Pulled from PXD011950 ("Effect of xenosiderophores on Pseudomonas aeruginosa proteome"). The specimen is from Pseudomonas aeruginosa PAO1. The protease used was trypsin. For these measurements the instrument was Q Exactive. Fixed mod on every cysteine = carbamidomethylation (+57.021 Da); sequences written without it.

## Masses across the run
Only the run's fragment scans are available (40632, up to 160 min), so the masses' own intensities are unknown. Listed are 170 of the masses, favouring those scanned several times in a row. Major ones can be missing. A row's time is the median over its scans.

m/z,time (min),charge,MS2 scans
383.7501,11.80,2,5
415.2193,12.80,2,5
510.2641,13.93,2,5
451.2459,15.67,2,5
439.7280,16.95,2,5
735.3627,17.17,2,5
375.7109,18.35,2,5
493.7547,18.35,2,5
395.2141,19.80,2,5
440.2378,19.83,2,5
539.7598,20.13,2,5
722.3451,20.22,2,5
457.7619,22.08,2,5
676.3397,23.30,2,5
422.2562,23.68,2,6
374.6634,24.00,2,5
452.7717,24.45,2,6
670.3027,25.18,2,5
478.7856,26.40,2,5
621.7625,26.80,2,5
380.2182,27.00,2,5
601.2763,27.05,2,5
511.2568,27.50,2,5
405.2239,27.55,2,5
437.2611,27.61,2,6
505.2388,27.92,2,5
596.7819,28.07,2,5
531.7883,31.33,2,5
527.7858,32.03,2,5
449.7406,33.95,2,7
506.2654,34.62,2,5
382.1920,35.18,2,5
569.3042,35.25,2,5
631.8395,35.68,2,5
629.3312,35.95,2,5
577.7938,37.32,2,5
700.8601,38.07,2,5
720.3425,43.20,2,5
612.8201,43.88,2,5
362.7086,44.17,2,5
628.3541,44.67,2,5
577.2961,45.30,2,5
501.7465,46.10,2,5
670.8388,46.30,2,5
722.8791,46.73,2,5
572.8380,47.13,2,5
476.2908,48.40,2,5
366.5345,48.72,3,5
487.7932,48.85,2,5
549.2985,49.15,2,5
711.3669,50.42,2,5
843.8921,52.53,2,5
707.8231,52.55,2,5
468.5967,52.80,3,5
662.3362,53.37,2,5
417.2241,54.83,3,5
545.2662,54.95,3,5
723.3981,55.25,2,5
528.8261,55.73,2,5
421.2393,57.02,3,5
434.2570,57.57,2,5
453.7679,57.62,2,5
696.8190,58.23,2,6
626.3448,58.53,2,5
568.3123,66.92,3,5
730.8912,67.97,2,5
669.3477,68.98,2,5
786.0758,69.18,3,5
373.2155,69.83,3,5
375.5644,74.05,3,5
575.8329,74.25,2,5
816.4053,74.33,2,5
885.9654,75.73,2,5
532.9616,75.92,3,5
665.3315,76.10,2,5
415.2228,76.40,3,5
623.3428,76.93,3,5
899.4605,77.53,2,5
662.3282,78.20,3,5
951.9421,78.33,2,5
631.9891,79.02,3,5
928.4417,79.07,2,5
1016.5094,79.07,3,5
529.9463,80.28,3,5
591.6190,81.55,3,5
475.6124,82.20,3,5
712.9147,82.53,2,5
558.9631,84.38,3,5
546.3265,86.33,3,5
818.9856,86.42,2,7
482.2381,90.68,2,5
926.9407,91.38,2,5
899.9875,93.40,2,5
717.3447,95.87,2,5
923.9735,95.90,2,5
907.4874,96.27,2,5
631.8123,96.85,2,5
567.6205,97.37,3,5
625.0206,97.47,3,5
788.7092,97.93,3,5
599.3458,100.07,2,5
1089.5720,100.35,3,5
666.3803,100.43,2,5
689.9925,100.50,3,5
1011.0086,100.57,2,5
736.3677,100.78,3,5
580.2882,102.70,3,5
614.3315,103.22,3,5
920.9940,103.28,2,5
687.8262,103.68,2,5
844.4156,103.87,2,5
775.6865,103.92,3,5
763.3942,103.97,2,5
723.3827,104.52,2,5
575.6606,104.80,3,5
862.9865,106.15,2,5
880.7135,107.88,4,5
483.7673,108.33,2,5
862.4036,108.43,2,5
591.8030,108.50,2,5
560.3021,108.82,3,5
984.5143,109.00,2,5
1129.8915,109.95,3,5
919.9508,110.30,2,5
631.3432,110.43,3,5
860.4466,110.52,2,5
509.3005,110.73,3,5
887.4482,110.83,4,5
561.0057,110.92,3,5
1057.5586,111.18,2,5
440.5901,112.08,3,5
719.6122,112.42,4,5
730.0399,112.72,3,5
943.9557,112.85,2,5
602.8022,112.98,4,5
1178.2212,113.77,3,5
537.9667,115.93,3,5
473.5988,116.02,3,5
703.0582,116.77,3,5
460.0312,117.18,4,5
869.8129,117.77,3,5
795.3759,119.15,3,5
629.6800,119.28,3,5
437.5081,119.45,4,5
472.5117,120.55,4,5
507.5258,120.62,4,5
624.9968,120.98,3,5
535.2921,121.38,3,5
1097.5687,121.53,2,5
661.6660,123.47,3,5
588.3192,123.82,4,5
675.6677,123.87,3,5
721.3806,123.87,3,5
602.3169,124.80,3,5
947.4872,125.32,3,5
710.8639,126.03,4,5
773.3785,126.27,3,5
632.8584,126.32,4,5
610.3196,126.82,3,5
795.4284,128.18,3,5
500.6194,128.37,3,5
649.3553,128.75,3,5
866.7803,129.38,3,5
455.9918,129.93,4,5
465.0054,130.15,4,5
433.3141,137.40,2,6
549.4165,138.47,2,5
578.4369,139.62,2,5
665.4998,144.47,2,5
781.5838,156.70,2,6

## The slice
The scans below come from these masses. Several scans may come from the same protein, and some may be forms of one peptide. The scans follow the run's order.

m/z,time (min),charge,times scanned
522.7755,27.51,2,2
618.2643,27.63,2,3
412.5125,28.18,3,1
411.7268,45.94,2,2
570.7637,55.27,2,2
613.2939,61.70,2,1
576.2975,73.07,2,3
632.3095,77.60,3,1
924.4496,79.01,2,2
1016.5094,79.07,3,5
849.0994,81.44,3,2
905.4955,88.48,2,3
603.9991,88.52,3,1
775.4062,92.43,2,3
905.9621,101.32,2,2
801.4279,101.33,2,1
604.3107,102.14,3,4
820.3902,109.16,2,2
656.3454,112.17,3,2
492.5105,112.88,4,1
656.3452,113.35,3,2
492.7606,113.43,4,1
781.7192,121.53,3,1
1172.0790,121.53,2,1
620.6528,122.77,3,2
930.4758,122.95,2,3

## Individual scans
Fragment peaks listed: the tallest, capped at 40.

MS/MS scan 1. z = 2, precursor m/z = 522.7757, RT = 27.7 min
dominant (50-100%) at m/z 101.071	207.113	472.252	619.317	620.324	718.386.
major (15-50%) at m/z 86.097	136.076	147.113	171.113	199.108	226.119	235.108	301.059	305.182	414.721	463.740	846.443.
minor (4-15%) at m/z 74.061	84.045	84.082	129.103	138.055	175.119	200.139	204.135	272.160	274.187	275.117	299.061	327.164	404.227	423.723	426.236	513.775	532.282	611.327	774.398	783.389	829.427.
Sequence: TPQVSQQTR
Match probability: 99%
Ion assignments: a(1) 74.06, Q-NH3 immonium 84.05, Q immonium 101.07, a(2) 171.11, y(1) 175.12, b(2) 199.11, PQ internal 226.12, b(3) 327.16, y(3) 404.23, y(7)-H2O^2 414.72, y(7)^2 423.72, b(4) 426.24, y(8)-NH3^2 463.74, y(8)^2 472.25, precursor-H2O^2 513.78, y(4) 532.28, y(5) 619.32, y(6) 718.39, y(7) 846.44

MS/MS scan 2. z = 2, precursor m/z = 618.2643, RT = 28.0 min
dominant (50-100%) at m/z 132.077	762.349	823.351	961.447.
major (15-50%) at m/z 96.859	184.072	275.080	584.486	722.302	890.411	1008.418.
Sequence: NCAQSEAHYR
Match probability: 90%
Ion assignments: b(2) 275.08, y(6) 762.35, y(7) 890.41, y(8) 961.45

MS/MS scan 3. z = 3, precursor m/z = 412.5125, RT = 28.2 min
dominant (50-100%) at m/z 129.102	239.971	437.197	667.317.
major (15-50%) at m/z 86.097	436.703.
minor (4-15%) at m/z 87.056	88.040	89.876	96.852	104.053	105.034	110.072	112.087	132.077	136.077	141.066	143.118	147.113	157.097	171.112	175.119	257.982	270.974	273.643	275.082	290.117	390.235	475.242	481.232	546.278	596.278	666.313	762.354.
Sequence: NCAQSEAHYR
Match probability: 99%
Ion assignments: a(1) 87.06, H immonium 110.07, R-NH3 immonium 112.09, Y immonium 136.08, y(1) 175.12, y(4)^2 273.64, b(2) 275.08, y(7)-H2O^2 436.70, y(7)-NH3^2 437.20, y(3) 475.24, y(8)^2 481.23, y(4) 546.28, y(6) 762.35

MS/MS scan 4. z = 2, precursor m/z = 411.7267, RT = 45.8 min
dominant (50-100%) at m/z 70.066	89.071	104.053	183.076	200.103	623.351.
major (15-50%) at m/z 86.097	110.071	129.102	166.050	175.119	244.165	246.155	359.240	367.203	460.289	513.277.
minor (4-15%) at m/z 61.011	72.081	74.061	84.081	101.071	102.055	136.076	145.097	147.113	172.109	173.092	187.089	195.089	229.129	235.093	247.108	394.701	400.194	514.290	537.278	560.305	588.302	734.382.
Sequence: AQYTLAR
Match probability: 99%
Ion assignments: T immonium 74.06, L/I immonium 86.10, Q immonium 101.07, Y immonium 136.08, a(2) 172.11, y(1) 175.12, b(2)-NH3 183.08, b(2) 200.10, y(2)-NH3 229.13, y(2) 246.16, y(3) 359.24, y(6)-H2O^2 367.20, y(4) 460.29, y(5) 623.35, y(6)-NH3 734.38

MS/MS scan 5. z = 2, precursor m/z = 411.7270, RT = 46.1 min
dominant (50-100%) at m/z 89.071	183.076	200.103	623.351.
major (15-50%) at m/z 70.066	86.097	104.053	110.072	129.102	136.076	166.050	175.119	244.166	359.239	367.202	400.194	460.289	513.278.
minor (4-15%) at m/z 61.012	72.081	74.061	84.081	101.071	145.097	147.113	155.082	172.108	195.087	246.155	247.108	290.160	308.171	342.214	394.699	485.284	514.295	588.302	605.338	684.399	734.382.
Same precursor as scan 4 and at about the same time. The peaks in common include that scan's b(2), y(1), y(2), y(3), y(4) and y(5).
Sequence: AQYTLAR
Match probability: 99%
Ion assignments: T immonium 74.06, L/I immonium 86.10, Q immonium 101.07, Y immonium 136.08, a(2) 172.11, y(1) 175.12, b(2)-NH3 183.08, b(2) 200.10, y(2) 246.16, y(3)-NH3 342.21, y(3) 359.24, y(6)-H2O^2 367.20, y(4) 460.29, y(5)-H2O 605.34, y(5) 623.35, y(6)-NH3 734.38

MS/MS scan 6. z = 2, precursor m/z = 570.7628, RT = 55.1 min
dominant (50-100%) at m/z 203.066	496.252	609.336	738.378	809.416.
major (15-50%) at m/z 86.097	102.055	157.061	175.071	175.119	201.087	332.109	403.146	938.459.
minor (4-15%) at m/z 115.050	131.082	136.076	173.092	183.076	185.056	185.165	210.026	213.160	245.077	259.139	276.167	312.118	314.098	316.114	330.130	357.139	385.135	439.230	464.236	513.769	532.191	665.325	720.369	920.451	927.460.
Sequence: SDEAELGYTR
Match probability: 99%
Ion assignments: L/I immonium 86.10, E immonium 102.06, Y immonium 136.08, EA-CO internal 173.09, a(2) 175.07, y(1) 175.12, EA-H2O internal 183.08, b(2)-H2O 185.06, EA internal 201.09, b(2) 203.07, DE internal 245.08, y(2)-NH3 259.14, y(2) 276.17, EAE-H2O internal 312.12, b(3)-H2O 314.10, DEA internal 316.11, EAE internal 330.13, b(3) 332.11, b(4)-H2O 385.14, b(4) 403.15, y(3) 439.23, y(4) 496.25, b(5) 532.19, y(5) 609.34, y(6)-H2O 720.37, y(6) 738.38, y(7) 809.42, y(8)-H2O 920.45, y(8) 938.46

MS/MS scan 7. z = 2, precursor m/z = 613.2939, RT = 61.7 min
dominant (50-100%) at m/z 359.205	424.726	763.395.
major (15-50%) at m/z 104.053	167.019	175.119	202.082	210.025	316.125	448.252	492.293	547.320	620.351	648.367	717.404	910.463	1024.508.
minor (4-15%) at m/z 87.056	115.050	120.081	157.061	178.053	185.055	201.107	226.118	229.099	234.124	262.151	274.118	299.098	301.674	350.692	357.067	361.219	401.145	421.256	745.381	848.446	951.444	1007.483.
Sequence: SNNFDTVSVSR
Match probability: 99%
Ion assignments: N immonium 87.06, F immonium 120.08, y(1) 175.12, b(2)-NH3 185.06, b(2) 202.08, y(2) 262.15, b(3)-NH3 299.10, b(3) 316.13, y(3) 361.22, y(4) 448.25, y(5) 547.32, y(6) 648.37, y(7)-H2O 745.38, y(7) 763.40, y(8) 910.46, y(9)-NH3 1007.48, y(9) 1024.51

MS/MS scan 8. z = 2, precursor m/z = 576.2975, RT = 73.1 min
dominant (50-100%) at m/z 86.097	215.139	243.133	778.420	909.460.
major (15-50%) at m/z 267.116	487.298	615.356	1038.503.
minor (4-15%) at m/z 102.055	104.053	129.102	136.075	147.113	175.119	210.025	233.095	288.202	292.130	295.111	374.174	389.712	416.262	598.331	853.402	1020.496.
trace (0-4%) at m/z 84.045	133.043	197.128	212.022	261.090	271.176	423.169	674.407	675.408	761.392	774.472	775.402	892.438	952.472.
Sequence: IEMYQAQIR
Match probability: 99%
Ion assignments: E-H2O immonium 84.05, L/I immonium 86.10, E immonium 102.06, M immonium 104.05, Y immonium 136.08, y(1) 175.12, a(2) 215.14, EM-CO internal 233.10, b(2) 243.13, EM internal 261.09, MY-CO internal 267.12, y(2)-NH3 271.18, y(2) 288.20, YQ internal 292.13, MY internal 295.11, b(3) 374.17, y(6)^2 389.71, y(3) 416.26, MYQ internal 423.17, y(4) 487.30, y(5)-NH3 598.33, y(5) 615.36, y(6)-NH3 761.39, y(6) 778.42, y(7)-NH3 892.44, y(7) 909.46, y(8)-H2O 1020.50, y(8) 1038.50

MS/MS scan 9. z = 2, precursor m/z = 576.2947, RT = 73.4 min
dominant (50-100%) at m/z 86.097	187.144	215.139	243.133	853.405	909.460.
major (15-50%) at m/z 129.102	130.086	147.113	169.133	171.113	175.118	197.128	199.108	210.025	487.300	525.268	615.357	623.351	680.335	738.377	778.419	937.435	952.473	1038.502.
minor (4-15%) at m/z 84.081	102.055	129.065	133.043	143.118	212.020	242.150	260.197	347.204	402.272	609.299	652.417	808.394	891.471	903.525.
Same precursor as scan 8 and at about the same time. Recurring here: scan 8's b(2), y(1), y(4), y(5), y(6), y(7) and y(8).
Sequence: IEMYQAQIR
Match probability: 90%
Ion assignments: L/I immonium 86.10, E immonium 102.06, y(1) 175.12, a(2) 215.14, b(2) 243.13, y(4) 487.30, y(5) 615.36, y(6) 778.42, y(7) 909.46, y(8) 1038.50
Another precursor seems to contribute: AGLEQHIAALK/2 at m/z 575.83, with b(2) 129.07, y(1) 147.11, b(3) 242.15, y(2) 260.20, y(4) 402.27, y(6) 652.42, b(9) 891.47

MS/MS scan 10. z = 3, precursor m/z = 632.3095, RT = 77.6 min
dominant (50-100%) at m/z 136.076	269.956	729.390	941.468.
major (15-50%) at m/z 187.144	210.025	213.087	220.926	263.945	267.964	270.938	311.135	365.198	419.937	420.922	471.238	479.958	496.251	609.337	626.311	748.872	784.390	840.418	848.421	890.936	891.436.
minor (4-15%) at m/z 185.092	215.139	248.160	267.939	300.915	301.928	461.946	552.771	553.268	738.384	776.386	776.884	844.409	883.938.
Relative to scan 6, this peptide measures about 754.40 Da heavier. Shared peaks include scan 6's y(4), y(5) and y(6).
Sequence: QAQASLRSDEAELGYTR
Match probability: 90%
Ion assignments: Y immonium 136.08, b(3)-NH3 311.14, y(4) 496.25, y(5) 609.34, precursor-H2O^3 626.31, y(6) 738.38, y(13)^2 748.87, y(14)^2 784.39, y(15)^2 848.42, y(16)^2 883.94

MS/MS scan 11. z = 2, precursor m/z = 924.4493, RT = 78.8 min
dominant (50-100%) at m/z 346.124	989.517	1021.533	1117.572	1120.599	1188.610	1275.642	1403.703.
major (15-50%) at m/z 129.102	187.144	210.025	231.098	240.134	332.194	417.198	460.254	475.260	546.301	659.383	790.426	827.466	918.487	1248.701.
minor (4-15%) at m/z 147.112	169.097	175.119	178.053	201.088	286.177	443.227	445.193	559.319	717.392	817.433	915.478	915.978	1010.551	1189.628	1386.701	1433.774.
Sequence: TEDVQSAQAQMLATQAR
Match probability: 99%
Ion assignments: y(1) 175.12, b(2) 231.10, b(3) 346.12, a(4) 417.20, b(4) 445.19, y(4) 475.26, y(5) 546.30, y(6) 659.38, y(7) 790.43, y(8) 918.49, y(9) 989.52, y(10) 1117.57, y(11) 1188.61, y(12) 1275.64, y(13)-NH3 1386.70, y(13) 1403.70
Another precursor seems to contribute: TLAEGQKVSFEVVQGQK/2 at m/z 924.50, with y(1) 147.11, b(3) 286.18, y(3) 332.19, y(4) 460.25, y(5) 559.32, b(8) 827.47, y(9) 1021.53, y(10) 1120.60, y(11) 1248.70, y(13) 1433.77

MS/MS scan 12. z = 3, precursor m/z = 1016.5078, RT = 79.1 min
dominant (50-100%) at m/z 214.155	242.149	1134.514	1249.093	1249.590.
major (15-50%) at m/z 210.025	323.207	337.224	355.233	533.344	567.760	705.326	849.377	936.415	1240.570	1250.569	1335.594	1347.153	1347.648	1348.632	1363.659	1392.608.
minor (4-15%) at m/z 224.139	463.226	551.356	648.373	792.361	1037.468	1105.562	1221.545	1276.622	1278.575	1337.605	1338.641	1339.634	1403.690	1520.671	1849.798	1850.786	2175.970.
Sequence: QILPVPPKPLDQSNQGGGSPTSGSGGQSGSGR
Match probability: 99%
Ion assignments: a(2) 214.16, b(2)-H2O 224.14, b(2) 242.15, PPK internal 323.21, b(3)-H2O 337.22, b(3) 355.23, y(5) 463.23, b(5)-H2O 533.34, b(5) 551.36, y(13)^2 567.76, PPKPLD internal 648.37, y(8) 705.33, y(9) 792.36, y(10) 849.38, y(11) 936.42, y(12) 1037.47, y(13) 1134.51, y(14) 1221.55, y(27)-NH3^2 1240.57, y(27)^2 1249.09, y(27)^2+i 1249.59, y(15) 1278.58, y(16) 1335.59, y(29)-NH3^2 1338.64, y(29)^2 1347.15, y(29)^2+i 1347.65, y(17) 1392.61, y(30)^2 1403.69, y(18) 1520.67, y(21) 1849.80, y(21)+i 1850.79

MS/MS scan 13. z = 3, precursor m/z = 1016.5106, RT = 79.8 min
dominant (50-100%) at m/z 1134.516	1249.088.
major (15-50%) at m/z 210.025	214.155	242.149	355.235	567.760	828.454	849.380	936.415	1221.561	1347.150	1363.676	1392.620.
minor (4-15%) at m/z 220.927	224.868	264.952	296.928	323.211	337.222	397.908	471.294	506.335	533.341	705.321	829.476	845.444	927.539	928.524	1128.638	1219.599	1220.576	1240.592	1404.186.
The same precursor as scan 12. Recurring here: scan 12's b(3), y(10), y(11), y(13), y(13)^2, y(17), y(27)^2 and y(29)^2.
Sequence: QILPVPPKPLDQSNQGGGSPTSGSGGQSGSGR
Match probability: 90%
Ion assignments: a(2) 214.16, b(2) 242.15, PPK internal 323.21, b(3)-H2O 337.22, b(3) 355.24, b(5)-H2O 533.34, y(13)^2 567.76, b(15)^2 828.45, y(10) 849.38, y(11) 936.42, y(13) 1134.52, y(27)^2 1249.09, y(29)^2 1347.15, y(17) 1392.62

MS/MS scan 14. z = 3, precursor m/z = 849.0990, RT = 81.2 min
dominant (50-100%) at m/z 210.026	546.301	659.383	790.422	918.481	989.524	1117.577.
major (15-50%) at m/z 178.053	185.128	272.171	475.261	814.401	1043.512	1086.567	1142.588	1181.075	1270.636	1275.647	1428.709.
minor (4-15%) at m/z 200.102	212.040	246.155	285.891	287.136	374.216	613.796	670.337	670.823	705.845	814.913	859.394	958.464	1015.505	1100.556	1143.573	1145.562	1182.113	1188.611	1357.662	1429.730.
Relative to scan 11, the neutral mass is about 697.39 Da heavier. The peaks in common include that scan's y(5), y(6), y(7), y(8), y(9), y(10), y(11) and y(12). Moved by the same mass: scan 11's b(3) to 1043.51 (b(11) here), b(4) to 1142.59 (b(12) here).
Sequence: LAAGGATRTEDVQSAQAQMLATQAR
Match probability: 99%
Ion assignments: b(2) 185.13, AQ internal 200.10, y(2) 246.16, QSA internal 287.14, y(3) 374.22, y(4) 475.26, y(5) 546.30, y(6) 659.38, b(14)-H2O^2 670.34, b(14)-NH3^2 670.82, b(15)-H2O^2 705.85, y(7) 790.42, b(17)^2 814.40, y(8) 918.48, y(9) 989.52, b(11) 1043.51, y(10)-NH3 1100.56, y(10) 1117.58, b(12) 1142.59, y(22)^2 1145.56, y(23)^2 1181.08, y(11) 1188.61, b(13) 1270.64, y(12) 1275.65, b(14) 1357.66, b(15) 1428.71

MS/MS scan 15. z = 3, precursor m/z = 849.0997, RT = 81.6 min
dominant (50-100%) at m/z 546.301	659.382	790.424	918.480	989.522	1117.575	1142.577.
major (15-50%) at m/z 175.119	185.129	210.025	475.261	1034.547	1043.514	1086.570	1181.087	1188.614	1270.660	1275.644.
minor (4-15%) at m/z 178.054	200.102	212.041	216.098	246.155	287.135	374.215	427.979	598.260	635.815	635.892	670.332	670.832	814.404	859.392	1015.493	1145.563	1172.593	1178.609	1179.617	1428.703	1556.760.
Same precursor as scan 14 and at about the same time. Recurring here: that scan's y(7), y(8), y(9), y(10), y(11), y(12), y(22)^2 and y(23)^2.
Sequence: LAAGGATRTEDVQSAQAQMLATQAR
Match probability: 99%
Ion assignments: y(1) 175.12, b(2) 185.13, AQ internal 200.10, QS internal 216.10, y(2) 246.16, QSA internal 287.14, y(3) 374.22, y(4) 475.26, y(5) 546.30, b(13)^2 635.82, y(6) 659.38, b(14)-H2O^2 670.33, b(14)-NH3^2 670.83, y(7) 790.42, b(17)^2 814.40, y(8) 918.48, y(9) 989.52, b(11) 1043.51, y(10) 1117.58, b(12) 1142.58, y(22)^2 1145.56, y(23)^2 1181.09, y(11) 1188.61, y(12) 1275.64, b(15) 1428.70, b(16) 1556.76

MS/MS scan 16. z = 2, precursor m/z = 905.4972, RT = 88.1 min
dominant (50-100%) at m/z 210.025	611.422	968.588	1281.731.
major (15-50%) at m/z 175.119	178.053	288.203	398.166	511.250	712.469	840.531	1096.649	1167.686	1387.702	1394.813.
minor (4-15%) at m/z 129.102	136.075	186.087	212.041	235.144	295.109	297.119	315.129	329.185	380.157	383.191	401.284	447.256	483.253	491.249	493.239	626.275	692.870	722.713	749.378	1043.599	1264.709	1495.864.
Sequence: EGQTLNAQQQTPLILR
Match probability: 99%
Ion assignments: y(1) 175.12, GQ internal 186.09, y(2) 288.20, b(3)-H2O 297.12, b(3) 315.13, TLN internal 329.19, b(4)-H2O 398.17, y(3) 401.28, b(5)-H2O 511.25, y(5) 611.42, b(6)-NH3 626.28, y(6) 712.47, y(7) 840.53, y(8) 968.59, y(9) 1096.65, y(10) 1167.69, y(11)-NH3 1264.71, y(11) 1281.73, y(12) 1394.81, y(13) 1495.86

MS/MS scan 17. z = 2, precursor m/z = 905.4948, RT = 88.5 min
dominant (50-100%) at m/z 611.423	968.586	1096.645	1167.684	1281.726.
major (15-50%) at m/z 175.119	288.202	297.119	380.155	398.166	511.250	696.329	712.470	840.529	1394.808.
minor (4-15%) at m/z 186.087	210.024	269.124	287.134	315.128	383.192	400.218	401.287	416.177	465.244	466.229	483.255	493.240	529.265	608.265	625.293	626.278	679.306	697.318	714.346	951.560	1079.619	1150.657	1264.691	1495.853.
The same precursor as scan 16 and at about the same time. The peaks in common include scan 16's y(6), y(7), y(8), y(9), y(10), y(11), y(12) and y(13).
Sequence: EGQTLNAQQQTPLILR
Match probability: 99%
Ion assignments: y(1) 175.12, GQ internal 186.09, a(3) 287.13, y(2) 288.20, b(3)-H2O 297.12, b(3) 315.13, b(4)-H2O 398.17, GQTL internal 400.22, y(3) 401.29, b(4) 416.18, b(5)-H2O 511.25, b(5) 529.27, y(5) 611.42, b(6)-H2O 625.29, b(6)-NH3 626.28, b(7)-H2O 696.33, b(7)-NH3 697.32, y(6) 712.47, b(7) 714.35, y(7) 840.53, y(8)-NH3 951.56, y(8) 968.59, y(9)-NH3 1079.62, y(9) 1096.65, y(10)-NH3 1150.66, y(10) 1167.68, y(11)-NH3 1264.69, y(11) 1281.73, y(12) 1394.81, y(13) 1495.85

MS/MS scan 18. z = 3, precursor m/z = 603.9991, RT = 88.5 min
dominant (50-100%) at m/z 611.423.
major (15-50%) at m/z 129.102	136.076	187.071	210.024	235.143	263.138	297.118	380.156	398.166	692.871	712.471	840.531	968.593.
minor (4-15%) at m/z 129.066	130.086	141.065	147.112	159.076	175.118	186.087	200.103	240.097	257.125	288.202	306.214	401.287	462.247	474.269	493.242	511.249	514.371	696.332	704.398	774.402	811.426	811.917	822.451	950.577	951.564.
Same neutral mass as scan 17, in a different charge state and at about the same time. Shared peaks include that scan's y(1), y(2), y(3), y(5), y(6), y(7) and y(8).
Sequence: EGQTLNAQQQTPLILR
Match probability: 99%
Ion assignments: a(2) 159.08, y(1) 175.12, GQ internal 186.09, b(2) 187.07, AQ internal 200.10, QQ internal 257.13, y(2) 288.20, b(3)-H2O 297.12, y(5)^2 306.21, b(4)-H2O 398.17, y(3) 401.29, b(5)-H2O 511.25, y(4) 514.37, y(5) 611.42, b(7)-H2O 696.33, y(6) 712.47, y(7) 840.53, y(8)-H2O 950.58, y(8)-NH3 951.56, y(8) 968.59

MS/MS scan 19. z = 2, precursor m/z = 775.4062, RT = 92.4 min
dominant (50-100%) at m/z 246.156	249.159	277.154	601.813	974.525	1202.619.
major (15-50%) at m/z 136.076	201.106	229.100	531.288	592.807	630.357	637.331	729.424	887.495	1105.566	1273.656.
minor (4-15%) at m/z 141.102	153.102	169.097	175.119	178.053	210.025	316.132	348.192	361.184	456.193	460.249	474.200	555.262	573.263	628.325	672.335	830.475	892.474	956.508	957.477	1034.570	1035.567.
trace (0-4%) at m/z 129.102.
Sequence: IYAPMSGTVVAVDAR
Match probability: 99%
Ion assignments: Y immonium 136.08, AP-CO internal 141.10, AP internal 169.10, y(1) 175.12, PM-CO internal 201.11, PM internal 229.10, y(2) 246.16, a(2) 249.16, b(2) 277.15, PMS internal 316.13, b(3) 348.19, y(3) 361.18, y(4) 460.25, PMSGT internal 474.20, y(5) 531.29, y(12)-H2O^2 592.81, y(12)^2 601.81, y(13)-H2O^2 628.33, y(6) 630.36, y(13)^2 637.33, y(7) 729.42, y(8) 830.48, y(9) 887.50, y(10)-H2O 956.51, y(10) 974.53, y(11) 1105.57, y(12) 1202.62, y(13) 1273.66

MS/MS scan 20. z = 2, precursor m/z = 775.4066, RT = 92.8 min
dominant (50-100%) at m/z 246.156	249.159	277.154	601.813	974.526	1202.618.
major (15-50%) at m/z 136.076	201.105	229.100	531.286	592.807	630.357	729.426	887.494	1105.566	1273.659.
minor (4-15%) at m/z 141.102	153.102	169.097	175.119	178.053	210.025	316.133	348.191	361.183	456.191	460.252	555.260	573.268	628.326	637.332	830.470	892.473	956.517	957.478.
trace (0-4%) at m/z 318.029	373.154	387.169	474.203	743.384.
Same precursor as scan 19 and at about the same time. Recurring here: scan 19's y(8), y(9), y(10), y(11), y(12), y(12)^2, y(13) and y(13)^2.
Sequence: IYAPMSGTVVAVDAR
Match probability: 99%
Ion assignments: Y immonium 136.08, AP-CO internal 141.10, AP internal 169.10, y(1) 175.12, PM-CO internal 201.11, PM internal 229.10, y(2) 246.16, a(2) 249.16, b(2) 277.15, PMS internal 316.13, b(3) 348.19, y(3) 361.18, PMSG internal 373.15, APMS internal 387.17, y(4) 460.25, PMSGT internal 474.20, y(5) 531.29, PMSGTV internal 573.27, y(12)-H2O^2 592.81, y(12)^2 601.81, y(13)-H2O^2 628.33, y(6) 630.36, y(13)^2 637.33, y(7) 729.43, y(8) 830.47, y(9) 887.49, y(10)-H2O 956.52, y(10) 974.53, y(11) 1105.57, y(12) 1202.62, y(13) 1273.66

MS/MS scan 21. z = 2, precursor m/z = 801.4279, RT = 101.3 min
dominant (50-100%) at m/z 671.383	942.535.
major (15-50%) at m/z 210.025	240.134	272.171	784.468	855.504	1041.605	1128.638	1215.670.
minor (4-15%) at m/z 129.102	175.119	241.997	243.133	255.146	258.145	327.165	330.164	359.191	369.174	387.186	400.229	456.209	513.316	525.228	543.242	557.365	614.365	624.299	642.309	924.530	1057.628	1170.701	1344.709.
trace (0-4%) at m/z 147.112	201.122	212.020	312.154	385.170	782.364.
Sequence: GSIESSVSALGTLQPR
Match probability: 99%
Ion assignments: y(1) 175.12, SI internal 201.12, b(3)-H2O 240.13, IE internal 243.13, y(2)-NH3 255.15, b(3) 258.15, y(2) 272.17, SIE-H2O internal 312.15, SIE internal 330.16, a(4) 359.19, b(4)-H2O 369.17, b(4) 387.19, y(3) 400.23, b(5)-H2O 456.21, y(4) 513.32, b(6)-H2O 543.24, y(5) 614.37, b(7)-H2O 642.31, y(6) 671.38, y(7) 784.47, y(8) 855.50, y(9)-H2O 924.53, y(9) 942.54, y(10) 1041.61, y(11) 1128.64, y(12) 1215.67, y(13) 1344.71

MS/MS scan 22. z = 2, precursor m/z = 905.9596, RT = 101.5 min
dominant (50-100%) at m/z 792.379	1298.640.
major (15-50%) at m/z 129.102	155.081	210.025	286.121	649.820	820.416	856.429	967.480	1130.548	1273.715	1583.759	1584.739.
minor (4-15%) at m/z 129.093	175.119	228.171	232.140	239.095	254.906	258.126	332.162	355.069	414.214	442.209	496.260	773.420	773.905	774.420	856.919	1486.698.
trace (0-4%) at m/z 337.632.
Sequence: VKPGMPAYFTTLSGEGR
Match probability: 99%
Ion assignments: PG internal 155.08, y(1) 175.12, b(2) 228.17, y(2) 232.14, PGM internal 286.12, PAY internal 332.16, b(8)-NH3^2 414.21, b(9)^2 496.26, y(12)^2 649.82, y(15)^2 792.38, y(8) 820.42, y(16)^2 856.43, y(9) 967.48, y(10) 1130.55, y(12) 1298.64, y(14) 1486.70, y(15) 1583.76

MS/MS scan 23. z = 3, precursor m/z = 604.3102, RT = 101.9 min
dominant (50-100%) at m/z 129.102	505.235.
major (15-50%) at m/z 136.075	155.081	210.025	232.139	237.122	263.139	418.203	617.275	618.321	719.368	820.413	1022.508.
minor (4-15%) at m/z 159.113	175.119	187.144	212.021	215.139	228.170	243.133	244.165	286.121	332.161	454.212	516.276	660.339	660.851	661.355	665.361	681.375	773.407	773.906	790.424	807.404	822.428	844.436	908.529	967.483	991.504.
The same neutral mass as scan 22, in a different charge state and at about the same time. The peaks in common include that scan's b(2), y(1), y(2), y(8) and y(9).
Sequence: VKPGMPAYFTTLSGEGR
Match probability: 99%
Ion assignments: Y immonium 136.08, PG internal 155.08, y(1) 175.12, TL-CO internal 187.14, TL internal 215.14, b(2) 228.17, y(2) 232.14, PGM internal 286.12, PAY internal 332.16, y(4) 418.20, PGMPA internal 454.21, y(5) 505.24, PGMPAY internal 617.28, y(6) 618.32, b(7) 681.38, y(7) 719.37, y(8) 820.41, b(8) 844.44, y(9) 967.48, b(9) 991.50

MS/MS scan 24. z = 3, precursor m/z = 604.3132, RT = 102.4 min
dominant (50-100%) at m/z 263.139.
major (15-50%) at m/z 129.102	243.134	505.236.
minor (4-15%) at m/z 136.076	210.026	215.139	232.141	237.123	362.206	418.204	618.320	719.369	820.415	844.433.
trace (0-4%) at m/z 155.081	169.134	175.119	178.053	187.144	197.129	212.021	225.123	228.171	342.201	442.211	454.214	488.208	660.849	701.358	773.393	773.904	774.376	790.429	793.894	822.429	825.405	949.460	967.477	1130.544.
Same precursor as scan 23. Shared peaks include that scan's y(1), y(2), y(4), y(5), y(6), y(7), y(8) and y(9).
Sequence: VKPGMPAYFTTLSGEGR
Match probability: 99%
Ion assignments: Y immonium 136.08, y(1) 175.12, b(2) 228.17, y(2) 232.14, y(4) 418.20, PGMPA internal 454.21, y(5)-NH3 488.21, y(5) 505.24, y(6) 618.32, y(7)-H2O 701.36, y(7) 719.37, y(8) 820.42, b(8) 844.43, y(9) 967.48, y(10) 1130.54

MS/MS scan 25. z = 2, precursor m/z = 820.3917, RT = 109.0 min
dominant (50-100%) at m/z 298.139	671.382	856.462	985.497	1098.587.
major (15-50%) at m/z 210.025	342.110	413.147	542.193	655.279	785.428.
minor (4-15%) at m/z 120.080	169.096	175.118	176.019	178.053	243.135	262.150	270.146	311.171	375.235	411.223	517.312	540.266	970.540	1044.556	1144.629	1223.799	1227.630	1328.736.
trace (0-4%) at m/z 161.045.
Sequence: not identified

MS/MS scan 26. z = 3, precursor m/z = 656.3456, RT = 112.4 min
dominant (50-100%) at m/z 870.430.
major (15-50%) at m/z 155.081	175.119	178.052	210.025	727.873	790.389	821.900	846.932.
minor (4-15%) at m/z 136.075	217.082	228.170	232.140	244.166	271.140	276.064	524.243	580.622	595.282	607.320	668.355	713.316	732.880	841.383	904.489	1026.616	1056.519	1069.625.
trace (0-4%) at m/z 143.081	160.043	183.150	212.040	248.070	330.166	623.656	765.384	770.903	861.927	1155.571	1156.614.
Relative to scan 22, this peptide measures about 156.11 Da heavier. The peaks in common include that scan's b(2) and y(1). Shifted by that mass, divided by the ion's charge: that scan's y(12)^2 to 727.87 (y(13)^2 here), y(15)^2 to 870.43 (y(16)^2 here).
Sequence: VKPGMPAYFTTLSGEGRR
Match probability: 90%
Ion assignments: Y immonium 136.08, PG internal 155.08, y(1) 175.12, b(2) 228.17, y(16)^3 580.62, y(13)^2 727.87, b(15)^2 790.39, y(15)^2 821.90, y(16)^2 870.43

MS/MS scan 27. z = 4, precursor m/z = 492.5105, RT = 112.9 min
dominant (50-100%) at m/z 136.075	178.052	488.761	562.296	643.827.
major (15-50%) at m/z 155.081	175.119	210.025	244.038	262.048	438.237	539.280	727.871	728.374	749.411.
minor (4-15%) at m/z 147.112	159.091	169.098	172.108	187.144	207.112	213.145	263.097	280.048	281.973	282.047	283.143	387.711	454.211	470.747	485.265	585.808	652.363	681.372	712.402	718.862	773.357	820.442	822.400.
Sequence: VKPGMPAYFTTLSGEGRR
Match probability: 90%
Ion assignments: Y immonium 136.08, PG internal 155.08, PA internal 169.10, y(1) 175.12, y(7)^2 387.71, y(8)^2 438.24, PGMPA internal 454.21, y(9)^2 488.76, y(10)^2 562.30, y(11)^2 643.83, b(7) 681.37, y(13)-H2O^2 718.86, y(13)^2 727.87, y(13)^2+i 728.37

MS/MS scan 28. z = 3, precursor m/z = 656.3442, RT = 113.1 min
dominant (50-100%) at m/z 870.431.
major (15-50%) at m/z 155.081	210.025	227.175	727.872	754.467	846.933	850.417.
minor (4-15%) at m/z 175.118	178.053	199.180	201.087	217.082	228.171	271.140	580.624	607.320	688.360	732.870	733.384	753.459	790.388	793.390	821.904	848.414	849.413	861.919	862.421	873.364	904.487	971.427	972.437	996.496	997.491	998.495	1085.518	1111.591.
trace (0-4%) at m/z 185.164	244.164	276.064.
Same precursor as scan 26. The peaks in common include scan 26's b(2), b(15)^2, y(1), y(13)^2, y(15)^2, y(16)^2 and y(16)^3.
Sequence: VKPGMPAYFTTLSGEGRR
Match probability: 90%
Ion assignments: y(1) 175.12, b(2) 228.17, y(16)^3 580.62, b(13)-H2O^2 688.36, y(13)^2 727.87, b(15)^2 790.39, y(14)^2 793.39, y(15)^2 821.90, y(16)-NH3^2 861.92, y(16)-NH3^2+i 862.42, y(16)^2 870.43

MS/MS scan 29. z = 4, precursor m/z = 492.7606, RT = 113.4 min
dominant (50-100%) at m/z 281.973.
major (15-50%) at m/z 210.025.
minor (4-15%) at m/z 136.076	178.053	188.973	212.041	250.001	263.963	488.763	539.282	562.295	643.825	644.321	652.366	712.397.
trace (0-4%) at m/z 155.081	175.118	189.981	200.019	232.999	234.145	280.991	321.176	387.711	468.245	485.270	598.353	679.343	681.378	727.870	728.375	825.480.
Sequence: VKPGMPAYFTTLSGEGRR via the M+1 peak
Match probability: 90%
Ion assignments: Y immonium 136.08, y(1) 175.12, y(7)^2 387.71, y(9)^2 488.76, y(10)^2 562.30, y(11)^2 643.83, y(11)^2+i 644.32, y(12)^2 679.34, b(7) 681.38, y(13)^2 727.87, y(13)^2+i 728.38

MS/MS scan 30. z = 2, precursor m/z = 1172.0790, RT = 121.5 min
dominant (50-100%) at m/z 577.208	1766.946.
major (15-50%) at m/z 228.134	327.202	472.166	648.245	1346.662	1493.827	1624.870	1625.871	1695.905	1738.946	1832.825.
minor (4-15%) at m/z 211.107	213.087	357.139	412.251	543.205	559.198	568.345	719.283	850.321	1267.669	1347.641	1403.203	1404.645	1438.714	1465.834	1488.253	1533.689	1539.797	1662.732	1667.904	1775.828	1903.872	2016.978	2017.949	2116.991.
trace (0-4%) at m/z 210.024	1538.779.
Sequence: VQVLAGLEEGDRLLMAAPDGSDS
Match probability: 99%
Ion assignments: b(2)-NH3 211.11, PD internal 213.09, b(2) 228.13, b(3) 327.20, PDGS internal 357.14, PDGSD internal 472.17, y(6)-H2O 559.20, b(6) 568.35, y(6) 577.21, y(7) 648.25, y(8) 719.28, y(9) 850.32, b(12) 1267.67, y(13) 1347.64, y(14) 1404.65, a(14) 1465.83, b(14) 1493.83, y(15) 1533.69, b(15) 1624.87, b(15)+i 1625.87, y(16) 1662.73, a(16) 1667.90, b(16) 1695.91, a(17) 1738.95, b(17) 1766.95, y(17) 1775.83, y(18) 1832.83, y(19) 1903.87, y(20) 2016.98

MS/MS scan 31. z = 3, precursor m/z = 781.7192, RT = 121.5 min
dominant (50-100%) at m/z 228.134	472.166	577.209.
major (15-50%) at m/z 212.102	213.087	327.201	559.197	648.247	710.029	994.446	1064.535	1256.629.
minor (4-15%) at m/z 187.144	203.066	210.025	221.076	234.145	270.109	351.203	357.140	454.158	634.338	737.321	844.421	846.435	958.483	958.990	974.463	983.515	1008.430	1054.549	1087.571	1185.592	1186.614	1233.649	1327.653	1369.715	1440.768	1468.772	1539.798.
Same neutral mass as scan 30, at another charge and at about the same time. Recurring here: that scan's b(2), b(3), y(6) and y(7).
Sequence: VQVLAGLEEGDRLLMAAPDGSDS
Match probability: 90%
Ion assignments: y(2)-H2O 203.07, y(2) 221.08, b(2) 228.13, PDG internal 270.11, b(3) 327.20, PDGS internal 357.14, PDGSD internal 472.17, y(6)-H2O 559.20, y(6) 577.21, b(12)^2 634.34, y(7) 648.25

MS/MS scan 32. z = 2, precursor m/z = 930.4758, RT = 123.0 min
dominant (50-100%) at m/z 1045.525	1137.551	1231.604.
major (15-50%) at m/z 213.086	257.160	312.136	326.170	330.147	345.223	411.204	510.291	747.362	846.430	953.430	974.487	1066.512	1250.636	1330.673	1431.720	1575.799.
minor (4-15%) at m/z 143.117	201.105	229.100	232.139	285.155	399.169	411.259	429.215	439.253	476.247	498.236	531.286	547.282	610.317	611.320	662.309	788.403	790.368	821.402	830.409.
Sequence: LSPMTVWAQVSEADIGR
Match probability: 90%
Ion assignments: PM-CO internal 201.11, PM internal 229.10, y(2) 232.14, PMT-H2O internal 312.14, PMT internal 330.15, y(3) 345.22, b(4)-H2O 411.20, b(4) 429.22, y(5) 531.29, b(6)-H2O 611.32, y(7) 747.36, y(15)-H2O^2 821.40, y(15)^2 830.41, y(8) 846.43, y(9) 974.49, y(10) 1045.53, y(11) 1231.60, y(12) 1330.67, y(13) 1431.72
Another precursor seems to contribute: GGGIPDLIAIYQDASGNAK/2 at m/z 930.48, with b(4) 285.16, y(5) 476.25, y(6) 547.28, b(7) 610.32, y(7) 662.31, y(8) 790.37, y(9) 953.43, y(10) 1066.51, y(11) 1137.55, y(12) 1250.64, y(15) 1575.80

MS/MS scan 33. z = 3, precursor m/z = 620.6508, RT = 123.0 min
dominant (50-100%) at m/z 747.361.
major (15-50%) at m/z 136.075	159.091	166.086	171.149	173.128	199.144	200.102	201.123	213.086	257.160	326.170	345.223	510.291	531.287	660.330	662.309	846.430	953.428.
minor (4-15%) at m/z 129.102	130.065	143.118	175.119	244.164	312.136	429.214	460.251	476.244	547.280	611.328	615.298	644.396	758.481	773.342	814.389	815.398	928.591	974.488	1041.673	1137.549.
The same neutral mass as scan 32, in a different charge state and at about the same time. Recurring here: that scan's b(4), y(3), y(5), y(7), y(8) and y(9).
Sequence: LSPMTVWAQVSEADIGR
Match probability: 99%
Ion assignments: W immonium 159.09, a(2) 173.13, y(1) 175.12, AQ internal 200.10, b(2) 201.12, y(3) 345.22, b(4) 429.21, y(4) 460.25, y(5) 531.29, PMTVW internal 615.30, y(6) 660.33, y(7) 747.36, y(8) 846.43, y(9) 974.49
Another precursor seems to contribute: GGGIPDLIAIYQDASGNAK/3 at m/z 620.65, with y(5) 476.24, y(6) 547.28, y(7) 662.31, y(9) 953.43, y(11) 1137.55

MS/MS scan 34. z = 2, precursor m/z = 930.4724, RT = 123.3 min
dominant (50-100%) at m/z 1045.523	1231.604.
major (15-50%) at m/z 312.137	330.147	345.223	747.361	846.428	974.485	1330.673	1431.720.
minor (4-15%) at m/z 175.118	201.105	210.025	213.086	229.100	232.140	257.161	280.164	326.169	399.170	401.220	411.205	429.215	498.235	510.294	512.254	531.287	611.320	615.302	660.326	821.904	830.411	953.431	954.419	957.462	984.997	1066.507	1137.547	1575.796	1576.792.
The same neutral mass as scan 33, at another charge and at about the same time. The peaks in common include that scan's b(4), y(1), y(3), y(5), y(6), y(7), y(8) and y(9).
Sequence: LSPMTVWAQVSEADIGR
Match probability: 99%
Ion assignments: y(1) 175.12, PM-CO internal 201.11, PM internal 229.10, y(2) 232.14, b(3)-H2O 280.16, PMT-H2O internal 312.14, PMT internal 330.15, y(3) 345.22, a(4) 401.22, b(4)-H2O 411.21, b(4) 429.22, b(5)-H2O 512.25, y(5) 531.29, b(6)-H2O 611.32, y(6) 660.33, y(7) 747.36, y(15)-NH3^2 821.90, y(15)^2 830.41, y(8) 846.43, y(9)-NH3 957.46, y(9) 974.49, y(10) 1045.52, y(11) 1231.60, y(12) 1330.67, y(13) 1431.72

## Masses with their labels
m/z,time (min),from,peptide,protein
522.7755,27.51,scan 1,TPQVSQQTR,blc
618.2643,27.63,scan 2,NCAQSEAHYR,blc
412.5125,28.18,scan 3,NCAQSEAHYR,blc
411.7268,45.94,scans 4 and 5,AQYTLAR,pvdR
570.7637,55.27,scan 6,SDEAELGYTR,pvdR
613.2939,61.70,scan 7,SNNFDTVSVSR,pvdR
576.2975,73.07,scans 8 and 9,IEMYQAQIR,pvdR
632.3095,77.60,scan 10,QAQASLRSDEAELGYTR,pvdR
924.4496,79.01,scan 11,TEDVQSAQAQMLATQAR,pvdR
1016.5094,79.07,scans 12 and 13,QILPVPPKPLDQSNQGGGSPTSGSGGQSGSGR,pvdR
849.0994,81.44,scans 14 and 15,LAAGGATRTEDVQSAQAQMLATQAR,pvdR
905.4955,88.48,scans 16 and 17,EGQTLNAQQQTPLILR,pvdR
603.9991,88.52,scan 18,EGQTLNAQQQTPLILR,pvdR
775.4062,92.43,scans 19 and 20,IYAPMSGTVVAVDAR,pvdR
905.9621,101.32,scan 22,VKPGMPAYFTTLSGEGR,pvdR
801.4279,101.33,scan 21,GSIESSVSALGTLQPR,pvdR
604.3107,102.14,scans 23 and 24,VKPGMPAYFTTLSGEGR,pvdR
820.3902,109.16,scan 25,unknown,-
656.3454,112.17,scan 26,VKPGMPAYFTTLSGEGRR,pvdR
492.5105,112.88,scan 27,VKPGMPAYFTTLSGEGRR,pvdR
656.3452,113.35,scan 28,VKPGMPAYFTTLSGEGRR,pvdR
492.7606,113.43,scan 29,VKPGMPAYFTTLSGEGRR via the M+1 peak,pvdR
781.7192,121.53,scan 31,VQVLAGLEEGDRLLMAAPDGSDS,pvdR
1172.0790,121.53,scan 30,VQVLAGLEEGDRLLMAAPDGSDS,pvdR
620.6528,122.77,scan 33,LSPMTVWAQVSEADIGR,pvdR
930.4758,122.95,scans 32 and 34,LSPMTVWAQVSEADIGR,pvdR

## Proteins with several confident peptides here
- Scans 1, 2 and 3: 2 peptides of Outer membrane lipoprotein Blc (blc, Q9HU76). These scans cover residues 56-65 and 151-159 of its 189 residues.
- Scans 4, 5, 6, 7, 8, 9, 10, 11, 12, 13, 14, 15, 16, 17, 18, 19, 20, 21, 22, 23, 24, 26, 27, 28, 29, 30, 31, 32, 33 and 34: 15 peptides of Pyoverdine export membrane fusion protein PvdR (pvdR, Q9I191). These scans cover residues 33-59, 120-126, 135-216, 220-254, 261-292 and 369-391 of its 391 residues.